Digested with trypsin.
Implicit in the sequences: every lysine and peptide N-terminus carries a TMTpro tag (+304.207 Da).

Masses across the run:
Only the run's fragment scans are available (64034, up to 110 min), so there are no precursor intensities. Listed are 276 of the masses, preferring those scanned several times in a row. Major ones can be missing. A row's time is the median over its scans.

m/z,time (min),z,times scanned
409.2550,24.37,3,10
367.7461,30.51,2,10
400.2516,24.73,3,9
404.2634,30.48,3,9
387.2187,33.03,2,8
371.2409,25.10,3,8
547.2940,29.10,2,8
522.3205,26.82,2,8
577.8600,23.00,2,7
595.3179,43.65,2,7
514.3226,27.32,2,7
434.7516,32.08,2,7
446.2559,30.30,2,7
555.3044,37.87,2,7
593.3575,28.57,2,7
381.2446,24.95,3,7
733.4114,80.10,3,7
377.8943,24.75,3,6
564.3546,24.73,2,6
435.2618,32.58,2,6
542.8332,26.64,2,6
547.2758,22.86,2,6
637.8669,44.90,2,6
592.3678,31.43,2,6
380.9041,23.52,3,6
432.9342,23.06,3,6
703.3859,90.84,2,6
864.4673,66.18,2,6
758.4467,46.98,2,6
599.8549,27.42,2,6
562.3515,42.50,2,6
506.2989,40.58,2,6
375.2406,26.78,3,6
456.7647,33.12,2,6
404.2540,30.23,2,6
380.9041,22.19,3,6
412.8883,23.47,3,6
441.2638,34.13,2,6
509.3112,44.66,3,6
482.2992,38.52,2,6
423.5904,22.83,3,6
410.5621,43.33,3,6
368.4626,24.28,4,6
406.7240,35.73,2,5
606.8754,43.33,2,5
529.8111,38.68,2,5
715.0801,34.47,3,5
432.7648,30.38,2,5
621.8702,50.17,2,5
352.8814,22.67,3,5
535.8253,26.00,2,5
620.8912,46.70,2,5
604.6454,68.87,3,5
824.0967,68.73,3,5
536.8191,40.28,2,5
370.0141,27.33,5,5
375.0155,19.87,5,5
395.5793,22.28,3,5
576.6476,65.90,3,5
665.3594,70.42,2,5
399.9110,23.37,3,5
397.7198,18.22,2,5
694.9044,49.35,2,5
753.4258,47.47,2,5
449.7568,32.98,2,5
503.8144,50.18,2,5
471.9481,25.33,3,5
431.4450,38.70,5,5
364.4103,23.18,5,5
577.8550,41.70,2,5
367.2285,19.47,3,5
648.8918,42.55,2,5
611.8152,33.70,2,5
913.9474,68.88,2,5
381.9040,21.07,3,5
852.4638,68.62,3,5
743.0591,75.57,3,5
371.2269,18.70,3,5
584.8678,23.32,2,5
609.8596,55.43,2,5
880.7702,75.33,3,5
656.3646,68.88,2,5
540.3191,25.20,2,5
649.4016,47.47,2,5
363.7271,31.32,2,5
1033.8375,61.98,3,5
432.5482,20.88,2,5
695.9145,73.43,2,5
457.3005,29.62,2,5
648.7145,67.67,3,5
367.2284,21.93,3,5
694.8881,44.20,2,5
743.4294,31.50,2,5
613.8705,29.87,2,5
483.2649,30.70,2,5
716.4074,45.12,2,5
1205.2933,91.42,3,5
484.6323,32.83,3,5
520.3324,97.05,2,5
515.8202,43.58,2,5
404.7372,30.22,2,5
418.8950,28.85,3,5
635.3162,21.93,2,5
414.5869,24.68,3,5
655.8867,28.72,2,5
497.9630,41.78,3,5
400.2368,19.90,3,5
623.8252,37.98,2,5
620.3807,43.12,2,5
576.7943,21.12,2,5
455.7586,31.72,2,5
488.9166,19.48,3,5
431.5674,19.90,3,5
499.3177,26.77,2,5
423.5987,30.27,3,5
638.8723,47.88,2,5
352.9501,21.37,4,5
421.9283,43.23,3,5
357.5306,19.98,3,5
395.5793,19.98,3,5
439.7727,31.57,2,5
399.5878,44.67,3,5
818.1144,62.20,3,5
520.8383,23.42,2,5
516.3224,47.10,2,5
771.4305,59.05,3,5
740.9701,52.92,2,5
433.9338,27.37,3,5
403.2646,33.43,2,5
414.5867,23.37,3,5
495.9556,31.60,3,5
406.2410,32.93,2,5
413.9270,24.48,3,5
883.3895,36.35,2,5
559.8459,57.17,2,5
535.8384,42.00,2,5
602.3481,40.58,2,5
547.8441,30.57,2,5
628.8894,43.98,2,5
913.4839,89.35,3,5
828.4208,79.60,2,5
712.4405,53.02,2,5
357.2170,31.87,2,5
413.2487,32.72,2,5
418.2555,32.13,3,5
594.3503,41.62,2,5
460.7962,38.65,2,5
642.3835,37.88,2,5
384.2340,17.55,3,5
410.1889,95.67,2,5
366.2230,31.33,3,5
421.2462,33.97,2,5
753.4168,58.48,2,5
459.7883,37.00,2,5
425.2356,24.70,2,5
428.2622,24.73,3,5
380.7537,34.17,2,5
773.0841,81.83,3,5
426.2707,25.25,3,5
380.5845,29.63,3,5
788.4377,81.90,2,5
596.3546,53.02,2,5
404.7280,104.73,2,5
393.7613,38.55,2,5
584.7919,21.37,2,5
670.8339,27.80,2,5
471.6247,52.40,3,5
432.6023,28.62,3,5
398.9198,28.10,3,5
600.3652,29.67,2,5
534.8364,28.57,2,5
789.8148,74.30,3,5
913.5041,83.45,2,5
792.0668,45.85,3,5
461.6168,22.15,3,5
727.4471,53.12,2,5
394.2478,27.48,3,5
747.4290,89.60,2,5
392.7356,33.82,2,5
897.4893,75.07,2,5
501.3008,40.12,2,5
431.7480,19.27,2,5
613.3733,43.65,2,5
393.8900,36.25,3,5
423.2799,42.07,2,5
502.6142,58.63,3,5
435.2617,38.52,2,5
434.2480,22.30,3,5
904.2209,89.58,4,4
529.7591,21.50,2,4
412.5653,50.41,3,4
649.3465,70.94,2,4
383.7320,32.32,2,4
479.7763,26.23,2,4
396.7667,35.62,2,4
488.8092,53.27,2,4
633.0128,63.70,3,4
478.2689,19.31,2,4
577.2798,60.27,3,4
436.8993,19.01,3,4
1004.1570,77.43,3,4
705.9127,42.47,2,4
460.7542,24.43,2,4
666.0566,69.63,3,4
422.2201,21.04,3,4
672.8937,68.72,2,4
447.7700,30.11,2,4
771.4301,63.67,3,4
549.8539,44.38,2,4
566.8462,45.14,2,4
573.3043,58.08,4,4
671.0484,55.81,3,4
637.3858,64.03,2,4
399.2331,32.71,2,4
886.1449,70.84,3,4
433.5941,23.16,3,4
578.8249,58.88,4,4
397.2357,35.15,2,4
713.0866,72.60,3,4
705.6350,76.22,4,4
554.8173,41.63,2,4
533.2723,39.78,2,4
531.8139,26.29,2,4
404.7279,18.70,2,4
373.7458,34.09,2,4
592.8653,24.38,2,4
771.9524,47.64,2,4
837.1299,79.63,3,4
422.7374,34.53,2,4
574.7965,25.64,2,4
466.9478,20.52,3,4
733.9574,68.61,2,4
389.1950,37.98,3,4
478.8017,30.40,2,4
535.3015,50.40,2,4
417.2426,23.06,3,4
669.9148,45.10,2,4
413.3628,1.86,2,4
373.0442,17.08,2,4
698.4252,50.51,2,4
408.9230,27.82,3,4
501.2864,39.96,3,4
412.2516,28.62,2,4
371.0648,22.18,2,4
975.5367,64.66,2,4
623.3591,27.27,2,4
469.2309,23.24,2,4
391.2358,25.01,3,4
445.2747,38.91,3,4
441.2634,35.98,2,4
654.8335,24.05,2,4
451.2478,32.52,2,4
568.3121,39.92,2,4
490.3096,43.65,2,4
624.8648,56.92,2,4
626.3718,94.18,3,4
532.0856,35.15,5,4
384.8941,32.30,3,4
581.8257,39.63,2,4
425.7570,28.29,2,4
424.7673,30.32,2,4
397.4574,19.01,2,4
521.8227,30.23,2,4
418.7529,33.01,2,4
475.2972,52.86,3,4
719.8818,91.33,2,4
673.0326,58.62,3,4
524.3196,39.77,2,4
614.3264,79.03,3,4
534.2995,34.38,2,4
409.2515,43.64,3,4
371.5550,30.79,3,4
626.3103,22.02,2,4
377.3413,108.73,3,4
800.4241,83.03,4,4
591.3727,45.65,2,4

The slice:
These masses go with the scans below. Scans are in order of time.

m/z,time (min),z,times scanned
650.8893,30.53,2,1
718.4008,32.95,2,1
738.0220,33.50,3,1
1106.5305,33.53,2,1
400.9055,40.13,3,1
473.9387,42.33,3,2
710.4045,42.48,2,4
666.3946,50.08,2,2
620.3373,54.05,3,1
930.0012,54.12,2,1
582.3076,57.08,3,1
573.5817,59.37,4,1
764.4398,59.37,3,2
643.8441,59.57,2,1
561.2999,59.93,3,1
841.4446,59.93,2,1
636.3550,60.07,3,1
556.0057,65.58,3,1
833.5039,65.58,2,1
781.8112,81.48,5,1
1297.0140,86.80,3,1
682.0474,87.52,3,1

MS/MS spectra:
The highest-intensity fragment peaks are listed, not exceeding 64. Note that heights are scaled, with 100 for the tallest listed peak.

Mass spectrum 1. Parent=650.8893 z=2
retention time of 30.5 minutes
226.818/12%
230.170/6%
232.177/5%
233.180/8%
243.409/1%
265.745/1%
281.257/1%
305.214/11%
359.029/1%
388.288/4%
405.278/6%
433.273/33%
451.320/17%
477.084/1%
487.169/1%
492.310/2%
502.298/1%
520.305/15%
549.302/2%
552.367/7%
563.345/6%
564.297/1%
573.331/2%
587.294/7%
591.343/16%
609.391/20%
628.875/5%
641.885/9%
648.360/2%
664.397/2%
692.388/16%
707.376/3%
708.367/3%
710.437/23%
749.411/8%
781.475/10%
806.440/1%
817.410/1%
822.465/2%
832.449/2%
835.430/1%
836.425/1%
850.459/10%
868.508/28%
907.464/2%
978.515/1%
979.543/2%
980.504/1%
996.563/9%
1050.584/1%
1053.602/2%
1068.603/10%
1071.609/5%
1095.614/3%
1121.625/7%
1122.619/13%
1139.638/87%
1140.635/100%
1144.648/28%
Peak labels:
y1+ +K	451.320
y2+ +T	552.367
y3+ +G	609.391
y4+ +T	710.437
y5+ +A	781.475
y6+ +S	868.508
b1+ +Q	433.273
b2+ +S	520.305
b3+ +A	591.343
b4+ +T	692.388
b5+ +G	749.411
b6+ +T	850.459
b2-H2O+	502.298
b3-H2O+	573.331
b6-H2O+	832.449
a1+	405.278
a2+	492.310
a3+	563.345
a4+	664.397
a6+	822.465
parent-H2O++	641.885
intact tag	305.214
Peptide call: QSATGTK - confident

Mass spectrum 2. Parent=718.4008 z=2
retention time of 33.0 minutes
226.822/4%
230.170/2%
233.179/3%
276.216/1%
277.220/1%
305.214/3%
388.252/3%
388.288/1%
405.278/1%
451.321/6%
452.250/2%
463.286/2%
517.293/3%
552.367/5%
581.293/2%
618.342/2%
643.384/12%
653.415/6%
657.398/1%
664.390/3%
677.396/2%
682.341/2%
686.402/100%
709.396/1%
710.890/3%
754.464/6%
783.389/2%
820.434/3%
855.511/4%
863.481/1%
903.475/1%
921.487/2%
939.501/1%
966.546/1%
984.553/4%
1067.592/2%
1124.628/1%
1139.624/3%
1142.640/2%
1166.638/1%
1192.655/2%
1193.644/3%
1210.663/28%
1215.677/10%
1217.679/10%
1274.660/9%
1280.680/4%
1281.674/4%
Peak labels:
y1+ +K	451.321
y2+ +T	552.367
y3+ +T	653.415
y4+ +T	754.464
y5+ +T	855.511
y6+ +E	984.553
b1+ +M[Oxidation]	452.250
b2+ +E	581.293
b3+ +T	682.341
b4+ +T	783.389
y6-H2O+	966.546
b2-CH4SO+	517.293
b3-CH4SO+	618.342
b5-CH4SO+	820.434
b6-CH4SO+	921.487
parent-CH4SO++	686.402
parent-H2O++	709.396
intact tag	305.214
Peptide call: M[Oxidation]ETTTTK - fairly confident

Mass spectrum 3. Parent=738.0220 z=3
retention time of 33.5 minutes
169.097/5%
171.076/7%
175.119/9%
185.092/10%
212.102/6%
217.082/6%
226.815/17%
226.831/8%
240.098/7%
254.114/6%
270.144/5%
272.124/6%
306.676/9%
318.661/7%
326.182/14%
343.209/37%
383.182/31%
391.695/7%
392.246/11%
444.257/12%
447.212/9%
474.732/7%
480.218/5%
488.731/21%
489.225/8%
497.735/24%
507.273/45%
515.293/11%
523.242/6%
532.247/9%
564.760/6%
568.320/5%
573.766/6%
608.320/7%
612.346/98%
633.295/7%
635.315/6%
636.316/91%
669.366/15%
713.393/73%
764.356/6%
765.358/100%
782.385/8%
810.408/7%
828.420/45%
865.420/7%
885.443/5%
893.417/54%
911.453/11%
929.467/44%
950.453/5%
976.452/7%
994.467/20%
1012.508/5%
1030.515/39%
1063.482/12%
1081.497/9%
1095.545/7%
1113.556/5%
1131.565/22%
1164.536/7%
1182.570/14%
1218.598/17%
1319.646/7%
Peak labels:
y1+ +R	175.119
y3+ +PA	343.209
y4+ +T	444.257
y5+ +A	515.293
y6+ +P	612.346
y6++	306.676
y7+ +T	713.393
y8+ +D	828.420
y9+ +T	929.467
y10+ +T	1030.515
y11+ +T	1131.565
y12+ +S	1218.598
y13+ +T	1319.646
b1+ +S	392.246
b2+ +D	507.273
b3+ +E	636.316
b4+ +E	765.358
b5+ +Q	893.417
b6+ +T	994.467
b7+ +S	1081.497
y3-NH3+	326.182
y8-H2O+	810.408
y9-H2O+	911.453
y10-H2O+	1012.508
y11-H2O+	1113.556
b6-H2O+	976.452
b7-H2O+	1063.482
b8-H2O+	1164.536
a3+	608.320
a5+	865.420
internal PA	169.097
internal TD	217.082
internal TPA	270.144
Peptide call: SDEEQTSTTTDTPATPAR - confident

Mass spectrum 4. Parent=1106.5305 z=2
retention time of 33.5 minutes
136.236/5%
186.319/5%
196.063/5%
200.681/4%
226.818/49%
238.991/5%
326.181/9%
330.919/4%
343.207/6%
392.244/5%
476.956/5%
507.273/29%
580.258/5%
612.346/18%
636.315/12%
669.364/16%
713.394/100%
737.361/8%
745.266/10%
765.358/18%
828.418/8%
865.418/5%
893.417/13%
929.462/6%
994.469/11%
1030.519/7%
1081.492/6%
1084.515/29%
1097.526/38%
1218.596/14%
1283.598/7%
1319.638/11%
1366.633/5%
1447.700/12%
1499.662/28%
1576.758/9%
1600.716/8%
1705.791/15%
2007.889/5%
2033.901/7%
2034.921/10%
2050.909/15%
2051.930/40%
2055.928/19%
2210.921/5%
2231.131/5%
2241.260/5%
Same neutral mass as scan 3, at another charge and at about the same time. Shared peaks include scan 3's y3+, y6+, y7+, y8+, y9+, y10+, y12+ and y13+.
Peak labels:
y3+ +PAR	343.207
y6+ +PAT	612.346
y7+ +T	713.394
y8+ +D	828.418
y9+ +T	929.462
y10+ +T	1030.519
y12+ +ST	1218.596
y13+ +T	1319.638
y14+ +Q	1447.700
y15+ +E	1576.758
y16+ +E	1705.791
b1+ +S	392.244
b2+ +D	507.273
b3+ +E	636.315
b4+ +E	765.358
b5+ +Q	893.417
b6+ +T	994.469
b7+ +S	1081.492
b9+ +TT	1283.598
b11+ +TD	1499.662
b12+ +T	1600.716
y3-NH3+	326.181
b10-H2O+	1366.633
a4+	737.361
a5+	865.418
parent-H2O++	1097.526
Peptide call: SDEEQTSTTTDTPATPAR - confident

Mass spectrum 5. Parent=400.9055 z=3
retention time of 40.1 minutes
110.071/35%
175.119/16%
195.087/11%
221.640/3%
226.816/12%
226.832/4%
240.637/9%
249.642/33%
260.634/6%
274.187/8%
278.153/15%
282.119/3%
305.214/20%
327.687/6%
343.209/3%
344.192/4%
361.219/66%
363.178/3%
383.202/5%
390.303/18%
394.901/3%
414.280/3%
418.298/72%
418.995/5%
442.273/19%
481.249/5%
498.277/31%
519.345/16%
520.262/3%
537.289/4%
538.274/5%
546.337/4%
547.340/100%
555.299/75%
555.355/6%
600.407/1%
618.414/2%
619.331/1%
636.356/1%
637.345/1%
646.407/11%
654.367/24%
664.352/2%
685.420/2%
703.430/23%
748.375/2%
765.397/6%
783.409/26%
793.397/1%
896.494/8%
Peak labels:
y1+ +R	175.119
y2+ +V	274.187
y3+ +S	361.219
y4+ +H	498.277
y4++	249.642
y5+ +G	555.299
y5++	278.153
y6+ +V	654.367
y6++	327.687
y7+ +E	783.409
b1+ +L	418.298
b2+ +E	547.340
b3+ +V	646.407
b4+ +G	703.430
y3-H2O+	343.209
y3-NH3+	344.192
y4-NH3+	481.249
y4-H2O++	240.637
y5-H2O+	537.289
y5-NH3+	538.274
y6-H2O+	636.356
y6-NH3+	637.345
y7-H2O+	765.397
y7-H2O++	383.202
b4-H2O+	685.420
a1+	390.303
a2+	519.345
a3+	618.414
parent-H2O+++	394.901
internal GH	195.087
internal GHS	282.119
Imm-H	110.071
intact tag	305.214
Peptide call: LEVGHSVR - confident

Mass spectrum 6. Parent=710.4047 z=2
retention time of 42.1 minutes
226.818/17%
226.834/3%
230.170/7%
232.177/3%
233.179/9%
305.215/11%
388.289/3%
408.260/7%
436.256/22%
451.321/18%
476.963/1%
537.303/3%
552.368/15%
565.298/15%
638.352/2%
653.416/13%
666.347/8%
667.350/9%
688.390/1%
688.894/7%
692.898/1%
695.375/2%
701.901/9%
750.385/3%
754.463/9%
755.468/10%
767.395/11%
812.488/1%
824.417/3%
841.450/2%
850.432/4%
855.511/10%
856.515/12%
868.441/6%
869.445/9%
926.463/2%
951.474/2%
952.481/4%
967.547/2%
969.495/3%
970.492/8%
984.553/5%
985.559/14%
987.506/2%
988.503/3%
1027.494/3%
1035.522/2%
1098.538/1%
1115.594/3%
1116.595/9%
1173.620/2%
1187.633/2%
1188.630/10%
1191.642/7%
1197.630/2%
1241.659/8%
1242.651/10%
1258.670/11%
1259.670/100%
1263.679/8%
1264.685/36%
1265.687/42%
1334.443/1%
Against scan 2, this peptide measures about 15.99 Da lighter. Recurring here: scan 2's y1+, y2+, y3+, y4+, y5+ and y6+. Shifted by that mass: that scan's b1+ to 436.256, b2+ to 565.298, b3+ to 666.347, b4+ to 767.395.
Peak labels:
y1+ +K	451.321
y2+ +T	552.368
y3+ +T	653.416
y4+ +T	754.463
y5+ +T	855.511
y6+ +E	984.553
b1+ +M	436.256
b2+ +E	565.298
b3+ +T	666.347
b4+ +T	767.395
b5+ +T	868.441
b6+ +T	969.495
b5-H2O+	850.432
b6-H2O+	951.474
a1+	408.260
a2+	537.303
a3+	638.352
intact tag	305.215
Peptide call: METTTTK - confident

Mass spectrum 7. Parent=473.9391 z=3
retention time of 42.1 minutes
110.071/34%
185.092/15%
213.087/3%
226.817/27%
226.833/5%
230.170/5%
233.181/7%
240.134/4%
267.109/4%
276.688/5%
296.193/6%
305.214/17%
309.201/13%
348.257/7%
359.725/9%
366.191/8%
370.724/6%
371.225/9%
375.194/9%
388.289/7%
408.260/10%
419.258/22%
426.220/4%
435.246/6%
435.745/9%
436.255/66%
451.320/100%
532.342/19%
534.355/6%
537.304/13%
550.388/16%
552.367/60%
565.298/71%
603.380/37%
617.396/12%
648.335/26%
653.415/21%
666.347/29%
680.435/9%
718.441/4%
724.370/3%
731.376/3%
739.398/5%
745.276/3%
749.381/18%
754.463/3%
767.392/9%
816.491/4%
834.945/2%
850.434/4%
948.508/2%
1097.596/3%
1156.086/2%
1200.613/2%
The same neutral mass as scan 6, at another charge and at about the same time. Shared peaks include that scan's b1+, b2+, b3+, b4+, y1+, y2+, y3+ and y4+.
Peak labels:
y1+ +K	451.320
y2+ +T	552.367
y2++	276.688
y3+ +T	653.415
y4+ +T	754.463
b1+ +M	436.255
b2+ +E	565.298
b3+ +T	666.347
b4+ +T	767.392
y2-H2O+	534.355
y5-H2O++	419.258
b3-H2O+	648.335
b4-H2O+	749.381
b5-H2O+	850.434
a1+	408.260
a2+	537.304
a4+	739.398
intact tag	305.214
Peptide call: METTTTK - confident

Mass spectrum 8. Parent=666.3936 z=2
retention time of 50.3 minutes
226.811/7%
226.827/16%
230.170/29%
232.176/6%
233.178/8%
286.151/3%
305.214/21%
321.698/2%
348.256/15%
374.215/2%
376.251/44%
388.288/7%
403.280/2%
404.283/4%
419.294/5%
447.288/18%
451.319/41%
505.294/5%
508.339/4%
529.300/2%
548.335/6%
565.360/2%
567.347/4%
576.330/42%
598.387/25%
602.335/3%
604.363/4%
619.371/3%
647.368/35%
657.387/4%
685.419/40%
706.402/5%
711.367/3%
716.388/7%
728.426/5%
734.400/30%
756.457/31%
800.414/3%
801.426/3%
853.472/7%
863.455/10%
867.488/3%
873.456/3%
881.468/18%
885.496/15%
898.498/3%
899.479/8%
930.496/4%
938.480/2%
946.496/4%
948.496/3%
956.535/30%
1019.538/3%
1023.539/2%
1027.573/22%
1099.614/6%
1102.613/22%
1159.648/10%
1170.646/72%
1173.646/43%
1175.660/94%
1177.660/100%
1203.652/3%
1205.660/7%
Peak labels:
y1+ +K	451.319
y2+ +F	598.387
y3+ +S	685.419
y4+ +A	756.457
y5+ +E	885.496
y6+ +A	956.535
b1+ +A	376.251
b2+ +A	447.288
b3+ +E	576.330
b4+ +A	647.368
b5+ +S	734.400
b6+ +F	881.468
y5-H2O+	867.488
b5-H2O+	716.388
b6-H2O+	863.455
a1+	348.256
a2+	419.294
a3+	548.335
a4+	619.371
a5+	706.402
a6+	853.472
parent-H2O++	657.387
intact tag	305.214
Peptide call: AAEASFK - confident

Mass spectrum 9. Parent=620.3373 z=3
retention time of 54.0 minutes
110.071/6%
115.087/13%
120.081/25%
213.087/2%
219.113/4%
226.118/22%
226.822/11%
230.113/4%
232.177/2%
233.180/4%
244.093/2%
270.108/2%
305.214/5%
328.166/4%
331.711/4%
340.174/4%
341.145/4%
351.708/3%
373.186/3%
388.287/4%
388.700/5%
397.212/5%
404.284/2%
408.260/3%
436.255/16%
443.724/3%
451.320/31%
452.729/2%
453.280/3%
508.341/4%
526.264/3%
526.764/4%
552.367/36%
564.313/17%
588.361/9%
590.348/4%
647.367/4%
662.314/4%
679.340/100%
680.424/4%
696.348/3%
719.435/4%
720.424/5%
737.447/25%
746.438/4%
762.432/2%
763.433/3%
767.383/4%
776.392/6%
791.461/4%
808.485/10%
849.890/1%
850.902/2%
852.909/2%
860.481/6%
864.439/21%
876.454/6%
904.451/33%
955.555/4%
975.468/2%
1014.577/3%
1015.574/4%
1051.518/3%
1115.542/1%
Peak labels:
y1+ +K	451.320
y2+ +T	552.367
y3+ +Q	680.424
y4+ +G	737.447
y5+ +A	808.485
y6+ +F	955.555
b1+ +M	436.255
b2+ +Q	564.313
b3+ +D	679.340
b4+ +P	776.392
b5+ +Q	904.451
b6+ +F	1051.518
y3-H2O++	331.711
y4-H2O+	719.435
y4-NH3+	720.424
y5-NH3+	791.461
b3-NH3+	662.314
a1+	408.260
a5+	876.454
internal DP	213.087
internal FA	219.113
internal PQ	226.118
internal QT	230.113
internal QD	244.093
internal QDP	341.145
internal PQF	373.186
Imm-F	120.081
intact tag	305.214
Peptide call: MQDPQFAGQTK - confident

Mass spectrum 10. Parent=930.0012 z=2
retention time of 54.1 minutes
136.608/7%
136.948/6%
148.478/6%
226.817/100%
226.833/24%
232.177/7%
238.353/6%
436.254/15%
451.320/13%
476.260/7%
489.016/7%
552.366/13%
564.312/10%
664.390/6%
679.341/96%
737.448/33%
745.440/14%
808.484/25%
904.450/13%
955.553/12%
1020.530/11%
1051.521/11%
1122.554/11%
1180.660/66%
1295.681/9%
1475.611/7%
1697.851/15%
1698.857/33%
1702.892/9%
Same neutral mass as scan 9, in a different charge state and at about the same time. Shared peaks include that scan's b3+, b5+, b6+, y1+, y2+, y4+, y5+ and y6+.
Peak labels:
y1+ +K	451.320
y2+ +T	552.366
y4+ +GQ	737.448
y5+ +A	808.484
y6+ +F	955.553
y8+ +PQ	1180.660
y9+ +D	1295.681
b1+ +M	436.254
b2+ +Q	564.312
b3+ +D	679.341
b5+ +PQ	904.450
b6+ +F	1051.521
b7+ +A	1122.554
Peptide call: MQDPQFAGQTK - confident

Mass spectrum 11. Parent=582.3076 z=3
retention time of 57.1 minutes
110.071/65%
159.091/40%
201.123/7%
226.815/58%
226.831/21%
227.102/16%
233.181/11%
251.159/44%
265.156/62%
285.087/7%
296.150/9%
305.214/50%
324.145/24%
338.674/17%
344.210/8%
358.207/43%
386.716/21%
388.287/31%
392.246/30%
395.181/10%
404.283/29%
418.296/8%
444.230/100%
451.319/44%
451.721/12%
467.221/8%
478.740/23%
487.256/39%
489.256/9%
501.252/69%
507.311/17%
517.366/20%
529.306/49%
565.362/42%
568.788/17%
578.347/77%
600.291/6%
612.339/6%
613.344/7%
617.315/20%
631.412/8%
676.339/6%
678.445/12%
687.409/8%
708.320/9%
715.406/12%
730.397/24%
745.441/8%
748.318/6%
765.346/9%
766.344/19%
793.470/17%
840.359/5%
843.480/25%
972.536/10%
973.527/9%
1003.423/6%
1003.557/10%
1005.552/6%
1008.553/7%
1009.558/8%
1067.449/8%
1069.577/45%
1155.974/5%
Peak labels:
y3+ +WQR	489.256
y4+ +Q	617.315
y5+ +L	730.397
y6+ +I	843.480
y8+ +PE	1069.577
b1+ +S	392.246
b2+ +H	529.306
b2++	265.156
b3+ +M[Oxidation]	676.339
b3++	338.674
b5++ +PE	451.721
y4-NH3+	600.291
b3-CH4SO+	612.339
Imm-H	110.071
Imm-W	159.091
intact tag	305.214
Peptide call: SHM[Oxidation]PEILQWQR - confident

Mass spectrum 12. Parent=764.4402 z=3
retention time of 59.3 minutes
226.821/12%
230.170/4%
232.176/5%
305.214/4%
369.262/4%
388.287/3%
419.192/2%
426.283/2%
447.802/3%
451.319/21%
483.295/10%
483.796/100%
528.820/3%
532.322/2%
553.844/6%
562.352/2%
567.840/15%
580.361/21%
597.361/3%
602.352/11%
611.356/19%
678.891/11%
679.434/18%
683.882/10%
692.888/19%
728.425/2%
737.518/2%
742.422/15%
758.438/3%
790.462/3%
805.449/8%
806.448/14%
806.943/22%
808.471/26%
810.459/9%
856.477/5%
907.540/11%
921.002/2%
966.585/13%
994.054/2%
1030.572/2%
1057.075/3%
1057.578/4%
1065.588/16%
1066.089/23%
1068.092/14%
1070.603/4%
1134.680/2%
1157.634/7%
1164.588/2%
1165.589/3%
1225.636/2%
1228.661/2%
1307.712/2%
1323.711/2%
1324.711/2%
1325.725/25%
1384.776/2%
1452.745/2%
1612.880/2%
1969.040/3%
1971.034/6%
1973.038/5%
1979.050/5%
Peak labels:
y1+ +K	451.319
y2+ +E	580.361
y3+ +V	679.434
y4+ +E	808.471
y5+ +V	907.540
y6+ +Y	1070.603
y7+ +S	1157.634
y9+ +PA	1325.725
b1+ +K	737.518
b1++	369.262
b2++ +N	426.283
b3+ +D	966.585
b3++	483.796
b4++ +P	532.322
b5+ +A	1134.680
b5++	567.840
b6++ +S	611.356
b7+ +Y	1384.776
b7++	692.888
b8++ +V	742.422
b9+ +E	1612.880
b9++	806.943
b10++ +V	856.477
b11++ +E	921.002
y2-H2O+	562.352
y4-H2O+	790.462
y9-H2O+	1307.712
b6-H2O++	602.352
b7-H2O++	683.882
parent-H2O+++	758.438
internal PASY	419.192
intact tag	305.214
Peptide call: KNDPASYVEVEK - confident

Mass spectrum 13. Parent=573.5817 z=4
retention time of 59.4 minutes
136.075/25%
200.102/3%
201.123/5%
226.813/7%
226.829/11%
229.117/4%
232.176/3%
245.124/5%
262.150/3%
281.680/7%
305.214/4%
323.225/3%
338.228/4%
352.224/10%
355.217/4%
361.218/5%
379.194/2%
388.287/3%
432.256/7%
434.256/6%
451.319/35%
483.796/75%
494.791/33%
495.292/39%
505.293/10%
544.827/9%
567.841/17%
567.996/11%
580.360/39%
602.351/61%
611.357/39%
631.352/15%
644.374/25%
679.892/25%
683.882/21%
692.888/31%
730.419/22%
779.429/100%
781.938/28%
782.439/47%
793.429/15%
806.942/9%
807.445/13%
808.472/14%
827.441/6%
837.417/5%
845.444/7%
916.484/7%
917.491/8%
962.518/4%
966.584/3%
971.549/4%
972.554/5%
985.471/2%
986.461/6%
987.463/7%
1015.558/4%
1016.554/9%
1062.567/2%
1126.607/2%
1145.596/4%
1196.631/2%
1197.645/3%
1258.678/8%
The same neutral mass as scan 12, in a different charge state and at about the same time. Shared peaks include scan 12's b3++, b5++, b6++, b7++, b9++, y1+, y2+ and y4+.
Peak labels:
y1+ +K	451.319
y2+ +E	580.360
y4+ +EV	808.472
b3+ +KND	966.584
b3++	483.796
b5++ +PA	567.841
b6++ +S	611.357
b7++ +Y	692.888
b9++ +VE	806.942
y2-H2O++	281.680
b6-H2O++	602.351
b7-H2O++	683.882
Imm-Y	136.075
intact tag	305.214
b9++ iso1	807.445
Peptide call: KNDPASYVEVEK - confident
Probable co-eluting peptide: RIEVADVAQAVSR (3+, m/z 573.33): y2+ 262.150, y3+ 361.218, y4+ 432.256, y6+ 631.352, y7+ 730.419, y8+ 845.444, y9+ 916.484, y10+ 1015.558

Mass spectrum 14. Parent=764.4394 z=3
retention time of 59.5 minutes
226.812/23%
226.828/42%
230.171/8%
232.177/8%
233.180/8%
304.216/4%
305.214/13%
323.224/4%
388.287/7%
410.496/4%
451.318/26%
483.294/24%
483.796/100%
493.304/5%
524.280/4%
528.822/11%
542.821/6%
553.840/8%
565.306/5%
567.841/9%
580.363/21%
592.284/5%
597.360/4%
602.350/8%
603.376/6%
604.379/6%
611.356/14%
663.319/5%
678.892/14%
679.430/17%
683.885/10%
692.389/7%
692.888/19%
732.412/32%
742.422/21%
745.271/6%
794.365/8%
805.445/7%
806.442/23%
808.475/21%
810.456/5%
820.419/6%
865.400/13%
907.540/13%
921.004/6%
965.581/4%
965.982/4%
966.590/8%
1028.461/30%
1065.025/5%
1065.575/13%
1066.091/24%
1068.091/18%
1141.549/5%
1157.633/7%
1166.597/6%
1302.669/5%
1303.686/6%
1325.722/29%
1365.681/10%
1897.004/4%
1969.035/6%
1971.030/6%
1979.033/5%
Same neutral mass as scan 13, at another charge and at about the same time. The peaks in common include scan 13's b3+, b3++, b5++, b6++, b7++, y1+, y2+ and y4+.
Peak labels:
y1+ +K	451.318
y2+ +E	580.363
y3+ +V	679.430
y4+ +E	808.475
y5+ +V	907.540
y7+ +SY	1157.633
y9+ +PA	1325.722
b3+ +KND	966.590
b3++	483.796
b5++ +PA	567.841
b6++ +S	611.356
b7++ +Y	692.888
b8++ +V	742.422
b11++ +EVE	921.004
b6-H2O++	602.350
b7-H2O++	683.885
intact tag	305.214
Peptide call: KNDPASYVEVEK - confident

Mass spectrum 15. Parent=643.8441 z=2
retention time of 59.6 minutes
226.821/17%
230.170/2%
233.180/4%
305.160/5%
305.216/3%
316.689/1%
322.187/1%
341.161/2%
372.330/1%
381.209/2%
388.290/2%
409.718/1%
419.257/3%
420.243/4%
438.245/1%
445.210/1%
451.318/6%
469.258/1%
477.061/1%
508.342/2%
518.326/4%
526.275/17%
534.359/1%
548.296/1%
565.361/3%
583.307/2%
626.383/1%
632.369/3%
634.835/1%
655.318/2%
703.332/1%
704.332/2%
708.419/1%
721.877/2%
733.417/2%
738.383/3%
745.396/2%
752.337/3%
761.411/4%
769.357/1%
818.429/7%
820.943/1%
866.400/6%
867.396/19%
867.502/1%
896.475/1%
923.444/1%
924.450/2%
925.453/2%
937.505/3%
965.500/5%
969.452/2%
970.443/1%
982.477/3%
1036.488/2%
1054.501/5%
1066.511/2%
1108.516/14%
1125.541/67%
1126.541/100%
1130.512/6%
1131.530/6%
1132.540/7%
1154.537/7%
Peak labels:
y2+ +FR	322.187
y3+ +F	469.258
y4+ +G	526.275
y5+ +E	655.318
y6+ +N	769.357
y8+ +GV	925.453
b2+ +GG	419.257
b3+ +V	518.326
b4+ +N	632.369
b5+ +E	761.411
b6+ +G	818.429
b7+ +F	965.500
y2-NH3+	305.160
y6-NH3+	752.337
a5+	733.417
a7+	937.505
parent-H2O++	634.835
intact tag	305.216
Peptide call: GGVNEGFFR - confident

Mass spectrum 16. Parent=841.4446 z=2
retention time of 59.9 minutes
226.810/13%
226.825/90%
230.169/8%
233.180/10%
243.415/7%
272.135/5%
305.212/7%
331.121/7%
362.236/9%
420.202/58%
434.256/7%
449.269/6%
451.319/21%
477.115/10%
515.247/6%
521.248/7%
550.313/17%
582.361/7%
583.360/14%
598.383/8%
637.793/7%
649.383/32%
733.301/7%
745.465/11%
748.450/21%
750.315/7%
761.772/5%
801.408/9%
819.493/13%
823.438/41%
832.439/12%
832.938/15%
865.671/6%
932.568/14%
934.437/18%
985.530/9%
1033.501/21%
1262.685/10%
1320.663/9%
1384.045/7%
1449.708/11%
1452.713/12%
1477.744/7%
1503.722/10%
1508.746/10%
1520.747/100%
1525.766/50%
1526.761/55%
Peak labels:
y3+ +MNR	420.202
y6+ +TND	750.315
y8+ +AI	934.437
y9+ +V	1033.501
y12+ +STV	1320.663
b1+ +G	362.236
b2+ +S	449.269
b3+ +T	550.313
b4+ +V	649.383
b5+ +V	748.450
b6+ +A	819.493
b7+ +I	932.568
b10+ +TND	1262.685
y2-NH3+	272.135
y6-NH3+	733.301
parent-H2O++	832.439
parent-NH3++	832.938
internal TND	331.121
intact tag	305.212
Peptide call: GSTVVAITNDMNR - confident

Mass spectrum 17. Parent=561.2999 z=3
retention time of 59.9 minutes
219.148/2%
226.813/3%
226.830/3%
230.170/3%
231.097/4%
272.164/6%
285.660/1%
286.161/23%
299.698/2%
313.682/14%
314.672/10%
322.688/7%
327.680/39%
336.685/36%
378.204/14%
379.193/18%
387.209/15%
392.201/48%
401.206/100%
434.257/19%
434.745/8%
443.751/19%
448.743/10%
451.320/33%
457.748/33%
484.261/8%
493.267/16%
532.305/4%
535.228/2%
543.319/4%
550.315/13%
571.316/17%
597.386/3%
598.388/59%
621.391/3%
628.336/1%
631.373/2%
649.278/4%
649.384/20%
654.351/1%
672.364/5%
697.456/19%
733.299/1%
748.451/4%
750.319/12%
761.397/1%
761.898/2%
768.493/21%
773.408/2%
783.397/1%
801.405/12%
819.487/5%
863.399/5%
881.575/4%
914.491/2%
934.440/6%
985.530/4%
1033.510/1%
Same neutral mass as scan 16, at another charge and at about the same time. Recurring here: scan 16's b3+, b4+, b5+, b6+, y6+, y8+ and y9+.
Peak labels:
y4+	535.228
y5+ +N	649.278
y6+ +T	750.319
y7+ +I	863.399
y8+ +A	934.440
y9+ +V	1033.510
b3+ +GST	550.315
b4+ +V	649.384
b5+ +V	748.451
b6+ +A	819.487
y6-NH3+	733.299
b3-H2O+	532.305
b4-H2O+	631.373
a4+	621.391
Peptide call: GSTVVAITNDMNR - fairly confident

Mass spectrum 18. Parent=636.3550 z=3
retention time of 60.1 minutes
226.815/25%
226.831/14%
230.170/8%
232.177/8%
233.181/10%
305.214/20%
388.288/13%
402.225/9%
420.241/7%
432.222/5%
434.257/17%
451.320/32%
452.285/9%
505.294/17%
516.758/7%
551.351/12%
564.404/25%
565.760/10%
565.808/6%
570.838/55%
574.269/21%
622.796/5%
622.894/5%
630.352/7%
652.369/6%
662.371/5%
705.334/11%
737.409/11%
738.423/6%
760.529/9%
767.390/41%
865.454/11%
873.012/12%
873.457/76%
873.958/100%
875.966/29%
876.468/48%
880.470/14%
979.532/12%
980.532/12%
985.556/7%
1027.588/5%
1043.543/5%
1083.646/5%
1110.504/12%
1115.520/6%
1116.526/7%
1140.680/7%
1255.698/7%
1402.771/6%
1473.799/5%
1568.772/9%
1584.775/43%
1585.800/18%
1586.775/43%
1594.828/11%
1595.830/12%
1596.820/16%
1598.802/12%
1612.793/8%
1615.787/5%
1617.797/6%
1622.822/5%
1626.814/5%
Peak labels:
y3+ +QER	432.222
y5+ +YK	1027.588
y6+ +L	1140.680
y6++	570.838
y7+ +D	1255.698
y8+ +F	1402.771
y9+ +A	1473.799
y9++	737.409
b1+ +E	434.257
b2+ +A	505.294
b3+ +F	652.369
b4+ +D	767.390
b5+ +L	880.470
b6+ +Y	1043.543
b7++ +K	738.423
parent-H2O+++	630.352
intact tag	305.214
Peptide call: EAFDLYKQER - confident

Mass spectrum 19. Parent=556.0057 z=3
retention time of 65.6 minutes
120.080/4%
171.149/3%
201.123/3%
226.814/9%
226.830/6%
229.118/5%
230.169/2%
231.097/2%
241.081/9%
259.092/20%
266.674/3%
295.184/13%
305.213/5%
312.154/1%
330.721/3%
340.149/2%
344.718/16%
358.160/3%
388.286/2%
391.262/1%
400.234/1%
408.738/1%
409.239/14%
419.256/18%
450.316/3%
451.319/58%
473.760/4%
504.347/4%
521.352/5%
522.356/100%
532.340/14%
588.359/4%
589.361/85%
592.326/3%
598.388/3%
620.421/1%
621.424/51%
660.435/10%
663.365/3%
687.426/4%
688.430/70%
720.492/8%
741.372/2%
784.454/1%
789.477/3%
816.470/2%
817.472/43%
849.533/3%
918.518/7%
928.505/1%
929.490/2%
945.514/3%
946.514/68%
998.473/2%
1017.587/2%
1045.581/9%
Peak labels:
y1+ +K	451.319
y2+ +A	522.356
y3+ +V	621.424
y4+ +V	720.492
y5+ +E	849.533
b1+ +N	419.256
b2+ +L	532.340
b3+ +G	589.361
b4+ +V	688.430
b5+ +E	817.472
b6+ +E	946.514
b7+ +V	1045.581
b6-H2O+	928.505
b6-NH3+	929.490
a1+	391.262
a2+	504.347
a4+	660.435
a5+	789.477
a6+	918.518
a7+	1017.587
internal VE-CO	201.123
internal VE	229.118
internal EE-CO	231.097
internal EE-H2O	241.081
internal EE	259.092
internal VEE-H2O	340.149
internal VEE	358.160
intact tag	305.213
Peptide call: NLGVEEVVAK - confident

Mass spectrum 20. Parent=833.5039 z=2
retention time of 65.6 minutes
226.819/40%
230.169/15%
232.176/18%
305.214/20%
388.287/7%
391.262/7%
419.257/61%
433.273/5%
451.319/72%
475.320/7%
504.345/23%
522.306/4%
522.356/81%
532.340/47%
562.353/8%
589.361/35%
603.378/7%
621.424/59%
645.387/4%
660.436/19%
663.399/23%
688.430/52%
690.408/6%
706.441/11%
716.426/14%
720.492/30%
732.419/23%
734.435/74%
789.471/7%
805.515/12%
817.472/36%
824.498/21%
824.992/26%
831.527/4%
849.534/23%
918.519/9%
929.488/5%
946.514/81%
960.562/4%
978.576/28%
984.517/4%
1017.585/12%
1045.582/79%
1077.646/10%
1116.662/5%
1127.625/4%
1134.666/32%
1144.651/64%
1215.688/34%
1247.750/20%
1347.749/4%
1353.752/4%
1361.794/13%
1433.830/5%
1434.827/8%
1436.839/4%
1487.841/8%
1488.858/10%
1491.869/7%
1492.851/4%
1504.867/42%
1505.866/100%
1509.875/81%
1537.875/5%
The same neutral mass as scan 19, at another charge and at about the same time. The peaks in common include scan 19's b5+, b6+, b7+, y1+, y2+, y3+, y4+ and y5+.
Peak labels:
y1+ +K	451.319
y2+ +A	522.356
y3+ +V	621.424
y4+ +V	720.492
y5+ +E	849.534
y6+ +E	978.576
y7+ +V	1077.646
y8+ +G	1134.666
y9+ +L	1247.750
b1+ +N	419.257
b2+ +L	532.340
b3+ +G	589.361
b4+ +V	688.430
b5+ +E	817.472
b6+ +E	946.514
b7+ +V	1045.582
b8+ +V	1144.651
b9+ +A	1215.688
y5-H2O+	831.527
y6-H2O+	960.562
y8-H2O+	1116.662
b6-NH3+	929.488
b8-NH3+	1127.625
a1+	391.262
a2+	504.345
a4+	660.436
a6+	918.519
a7+	1017.585
parent-H2O++	824.498
parent-NH3++	824.992
intact tag	305.214
Peptide call: NLGVEEVVAK - confident

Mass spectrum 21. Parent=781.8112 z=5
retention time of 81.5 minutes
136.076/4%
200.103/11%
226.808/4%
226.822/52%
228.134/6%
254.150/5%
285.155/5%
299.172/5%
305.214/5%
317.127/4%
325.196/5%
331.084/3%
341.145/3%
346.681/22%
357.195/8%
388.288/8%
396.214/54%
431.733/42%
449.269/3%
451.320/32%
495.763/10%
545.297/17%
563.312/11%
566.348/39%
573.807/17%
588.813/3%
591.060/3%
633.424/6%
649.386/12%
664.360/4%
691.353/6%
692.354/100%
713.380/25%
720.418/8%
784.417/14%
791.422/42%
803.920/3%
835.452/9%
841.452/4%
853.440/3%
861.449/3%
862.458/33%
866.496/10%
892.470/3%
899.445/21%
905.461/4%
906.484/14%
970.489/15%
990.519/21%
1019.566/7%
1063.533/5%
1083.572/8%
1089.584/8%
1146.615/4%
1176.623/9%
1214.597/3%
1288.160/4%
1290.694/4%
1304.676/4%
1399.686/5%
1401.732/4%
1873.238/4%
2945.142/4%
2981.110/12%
Peak labels:
y1+ +K	451.320
y2+ +D	566.348
y3+ +M[Oxidation]	713.380
y3++	357.195
y4+ +A	784.417
y5+ +D	899.445
y6+ +A	970.489
y7+ +L	1083.572
y8+ +M	1214.597
y10+ +GQ	1399.686
y18++	1288.160
b2+ +GS	449.269
b3+ +N	563.312
b4+ +E	692.354
b5+ +V	791.422
b6+ +A	862.458
b7+ +Q	990.519
b8+ +V	1089.584
b9+ +G	1146.615
y3-CH4SO+	649.386
y3-CH4SO++	325.196
y4-CH4SO+	720.418
y5-CH4SO+	835.452
y6-CH4SO+	906.484
y7-CH4SO+	1019.566
b3-H2O+	545.297
a4+	664.360
internal AQ	200.103
internal QV	228.134
internal QVG	285.155
internal VAQ	299.172
internal GQM	317.127
intact tag	305.214
Peptide call: GSNEVAQVGAISANNDKEIGQMLADAM[Oxidation]DK - confident

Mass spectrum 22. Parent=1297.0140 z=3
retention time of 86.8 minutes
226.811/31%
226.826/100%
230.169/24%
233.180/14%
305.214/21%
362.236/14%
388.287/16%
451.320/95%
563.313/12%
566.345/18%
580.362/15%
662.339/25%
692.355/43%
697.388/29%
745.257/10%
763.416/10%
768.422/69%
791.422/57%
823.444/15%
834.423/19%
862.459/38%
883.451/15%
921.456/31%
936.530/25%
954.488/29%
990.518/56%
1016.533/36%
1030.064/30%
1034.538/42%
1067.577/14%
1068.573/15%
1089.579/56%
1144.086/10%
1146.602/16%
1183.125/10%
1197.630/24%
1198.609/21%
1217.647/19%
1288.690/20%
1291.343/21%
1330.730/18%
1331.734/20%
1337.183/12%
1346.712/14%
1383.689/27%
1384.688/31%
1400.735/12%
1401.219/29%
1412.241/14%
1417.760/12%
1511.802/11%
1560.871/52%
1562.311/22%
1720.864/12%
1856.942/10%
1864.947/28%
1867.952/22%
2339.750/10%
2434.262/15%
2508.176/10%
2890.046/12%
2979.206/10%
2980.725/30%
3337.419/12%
Compared with scan 21, the neutral mass is about 16.00 Da lighter. The peaks in common include scan 21's b4+, b5+, b6+, b7+, b8+, b9+, y1+ and y2+. Shifted by that mass: scan 21's y3+ to 697.388, y4+ to 768.422, y5+ to 883.451, y6+ to 954.488, y7+ to 1067.577.
Peak labels:
y1+ +K	451.320
y2+ +D	566.345
y3+ +M	697.388
y4+ +A	768.422
y5+ +D	883.451
y6+ +A	954.488
y7+ +L	1067.577
y8+ +M	1198.609
y10+ +GQ	1383.689
y15++	1144.086
y21++	1400.735
y27++	1720.864
b1+ +G	362.236
b3+ +SN	563.313
b4+ +E	692.355
b5+ +V	791.422
b6+ +A	862.459
b7+ +Q	990.518
b8+ +V	1089.579
b9+ +G	1146.602
b10+ +A	1217.647
b11+ +I	1330.730
b12+ +S	1417.760
parent-NH3+++	1291.343
intact tag	305.214
y7+ iso1	1068.573
b11+ iso1	1331.734
y10+ iso1	1384.688
Peptide call: GSNEVAQVGAISANNDKEIGQMLADAMDK - confident
Probable co-eluting peptide: NAGDTASIPTIEAILNEEK (2+, m/z 1297.71): y2+ 580.362, b4+ 662.339, y4+ 823.444, b6+ 834.423, b7+ 921.456, y5+ 936.530, b8+ 1034.538, y11+ 1560.871

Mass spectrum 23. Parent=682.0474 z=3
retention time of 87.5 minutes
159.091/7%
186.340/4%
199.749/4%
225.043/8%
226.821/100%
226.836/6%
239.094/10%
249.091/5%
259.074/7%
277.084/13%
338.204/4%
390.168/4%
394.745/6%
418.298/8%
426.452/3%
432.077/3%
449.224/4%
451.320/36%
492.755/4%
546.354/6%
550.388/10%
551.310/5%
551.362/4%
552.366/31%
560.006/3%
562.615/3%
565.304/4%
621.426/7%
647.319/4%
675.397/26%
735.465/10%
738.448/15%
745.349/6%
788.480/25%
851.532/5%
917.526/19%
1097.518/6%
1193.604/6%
Peak labels:
y1+ +K	451.320
y2+ +T	552.366
y3+ +W	738.448
y4+ +L	851.532
b1+ +I	418.298
b2+ +Q	546.354
b3+ +E	675.397
b4+ +I	788.480
b5+ +E	917.526
b7+ +M[Oxidation]E	1193.604
internal EM[Oxidation]-CO	249.091
internal EM[Oxidation]-H2O	259.074
internal EM[Oxidation]	277.084
internal IEM[Oxidation]	390.168
Imm-W	159.091
Peptide call: IQEIEM[Oxidation]ELWTK - confident

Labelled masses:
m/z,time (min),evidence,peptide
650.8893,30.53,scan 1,QSATGTK
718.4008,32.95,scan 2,M[Oxidation]ETTTTK
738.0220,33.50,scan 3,SDEEQTSTTTDTPATPAR
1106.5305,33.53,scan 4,SDEEQTSTTTDTPATPAR
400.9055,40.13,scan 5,LEVGHSVR
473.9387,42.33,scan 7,METTTTK
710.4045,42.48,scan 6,METTTTK
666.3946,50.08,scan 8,AAEASFK
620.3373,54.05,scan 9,MQDPQFAGQTK
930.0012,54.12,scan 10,MQDPQFAGQTK
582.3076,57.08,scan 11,SHM[Oxidation]PEILQWQR
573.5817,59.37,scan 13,KNDPASYVEVEK
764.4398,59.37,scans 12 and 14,KNDPASYVEVEK
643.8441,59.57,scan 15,GGVNEGFFR
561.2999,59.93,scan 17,GSTVVAITNDMNR
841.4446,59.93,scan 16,GSTVVAITNDMNR
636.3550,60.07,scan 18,EAFDLYKQER
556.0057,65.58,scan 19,NLGVEEVVAK
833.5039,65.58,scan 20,NLGVEEVVAK
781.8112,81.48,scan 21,GSNEVAQVGAISANNDKEIGQMLADAM[Oxidation]DK
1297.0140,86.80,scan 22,GSNEVAQVGAISANNDKEIGQMLADAMDK
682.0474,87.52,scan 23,IQEIEM[Oxidation]ELWTK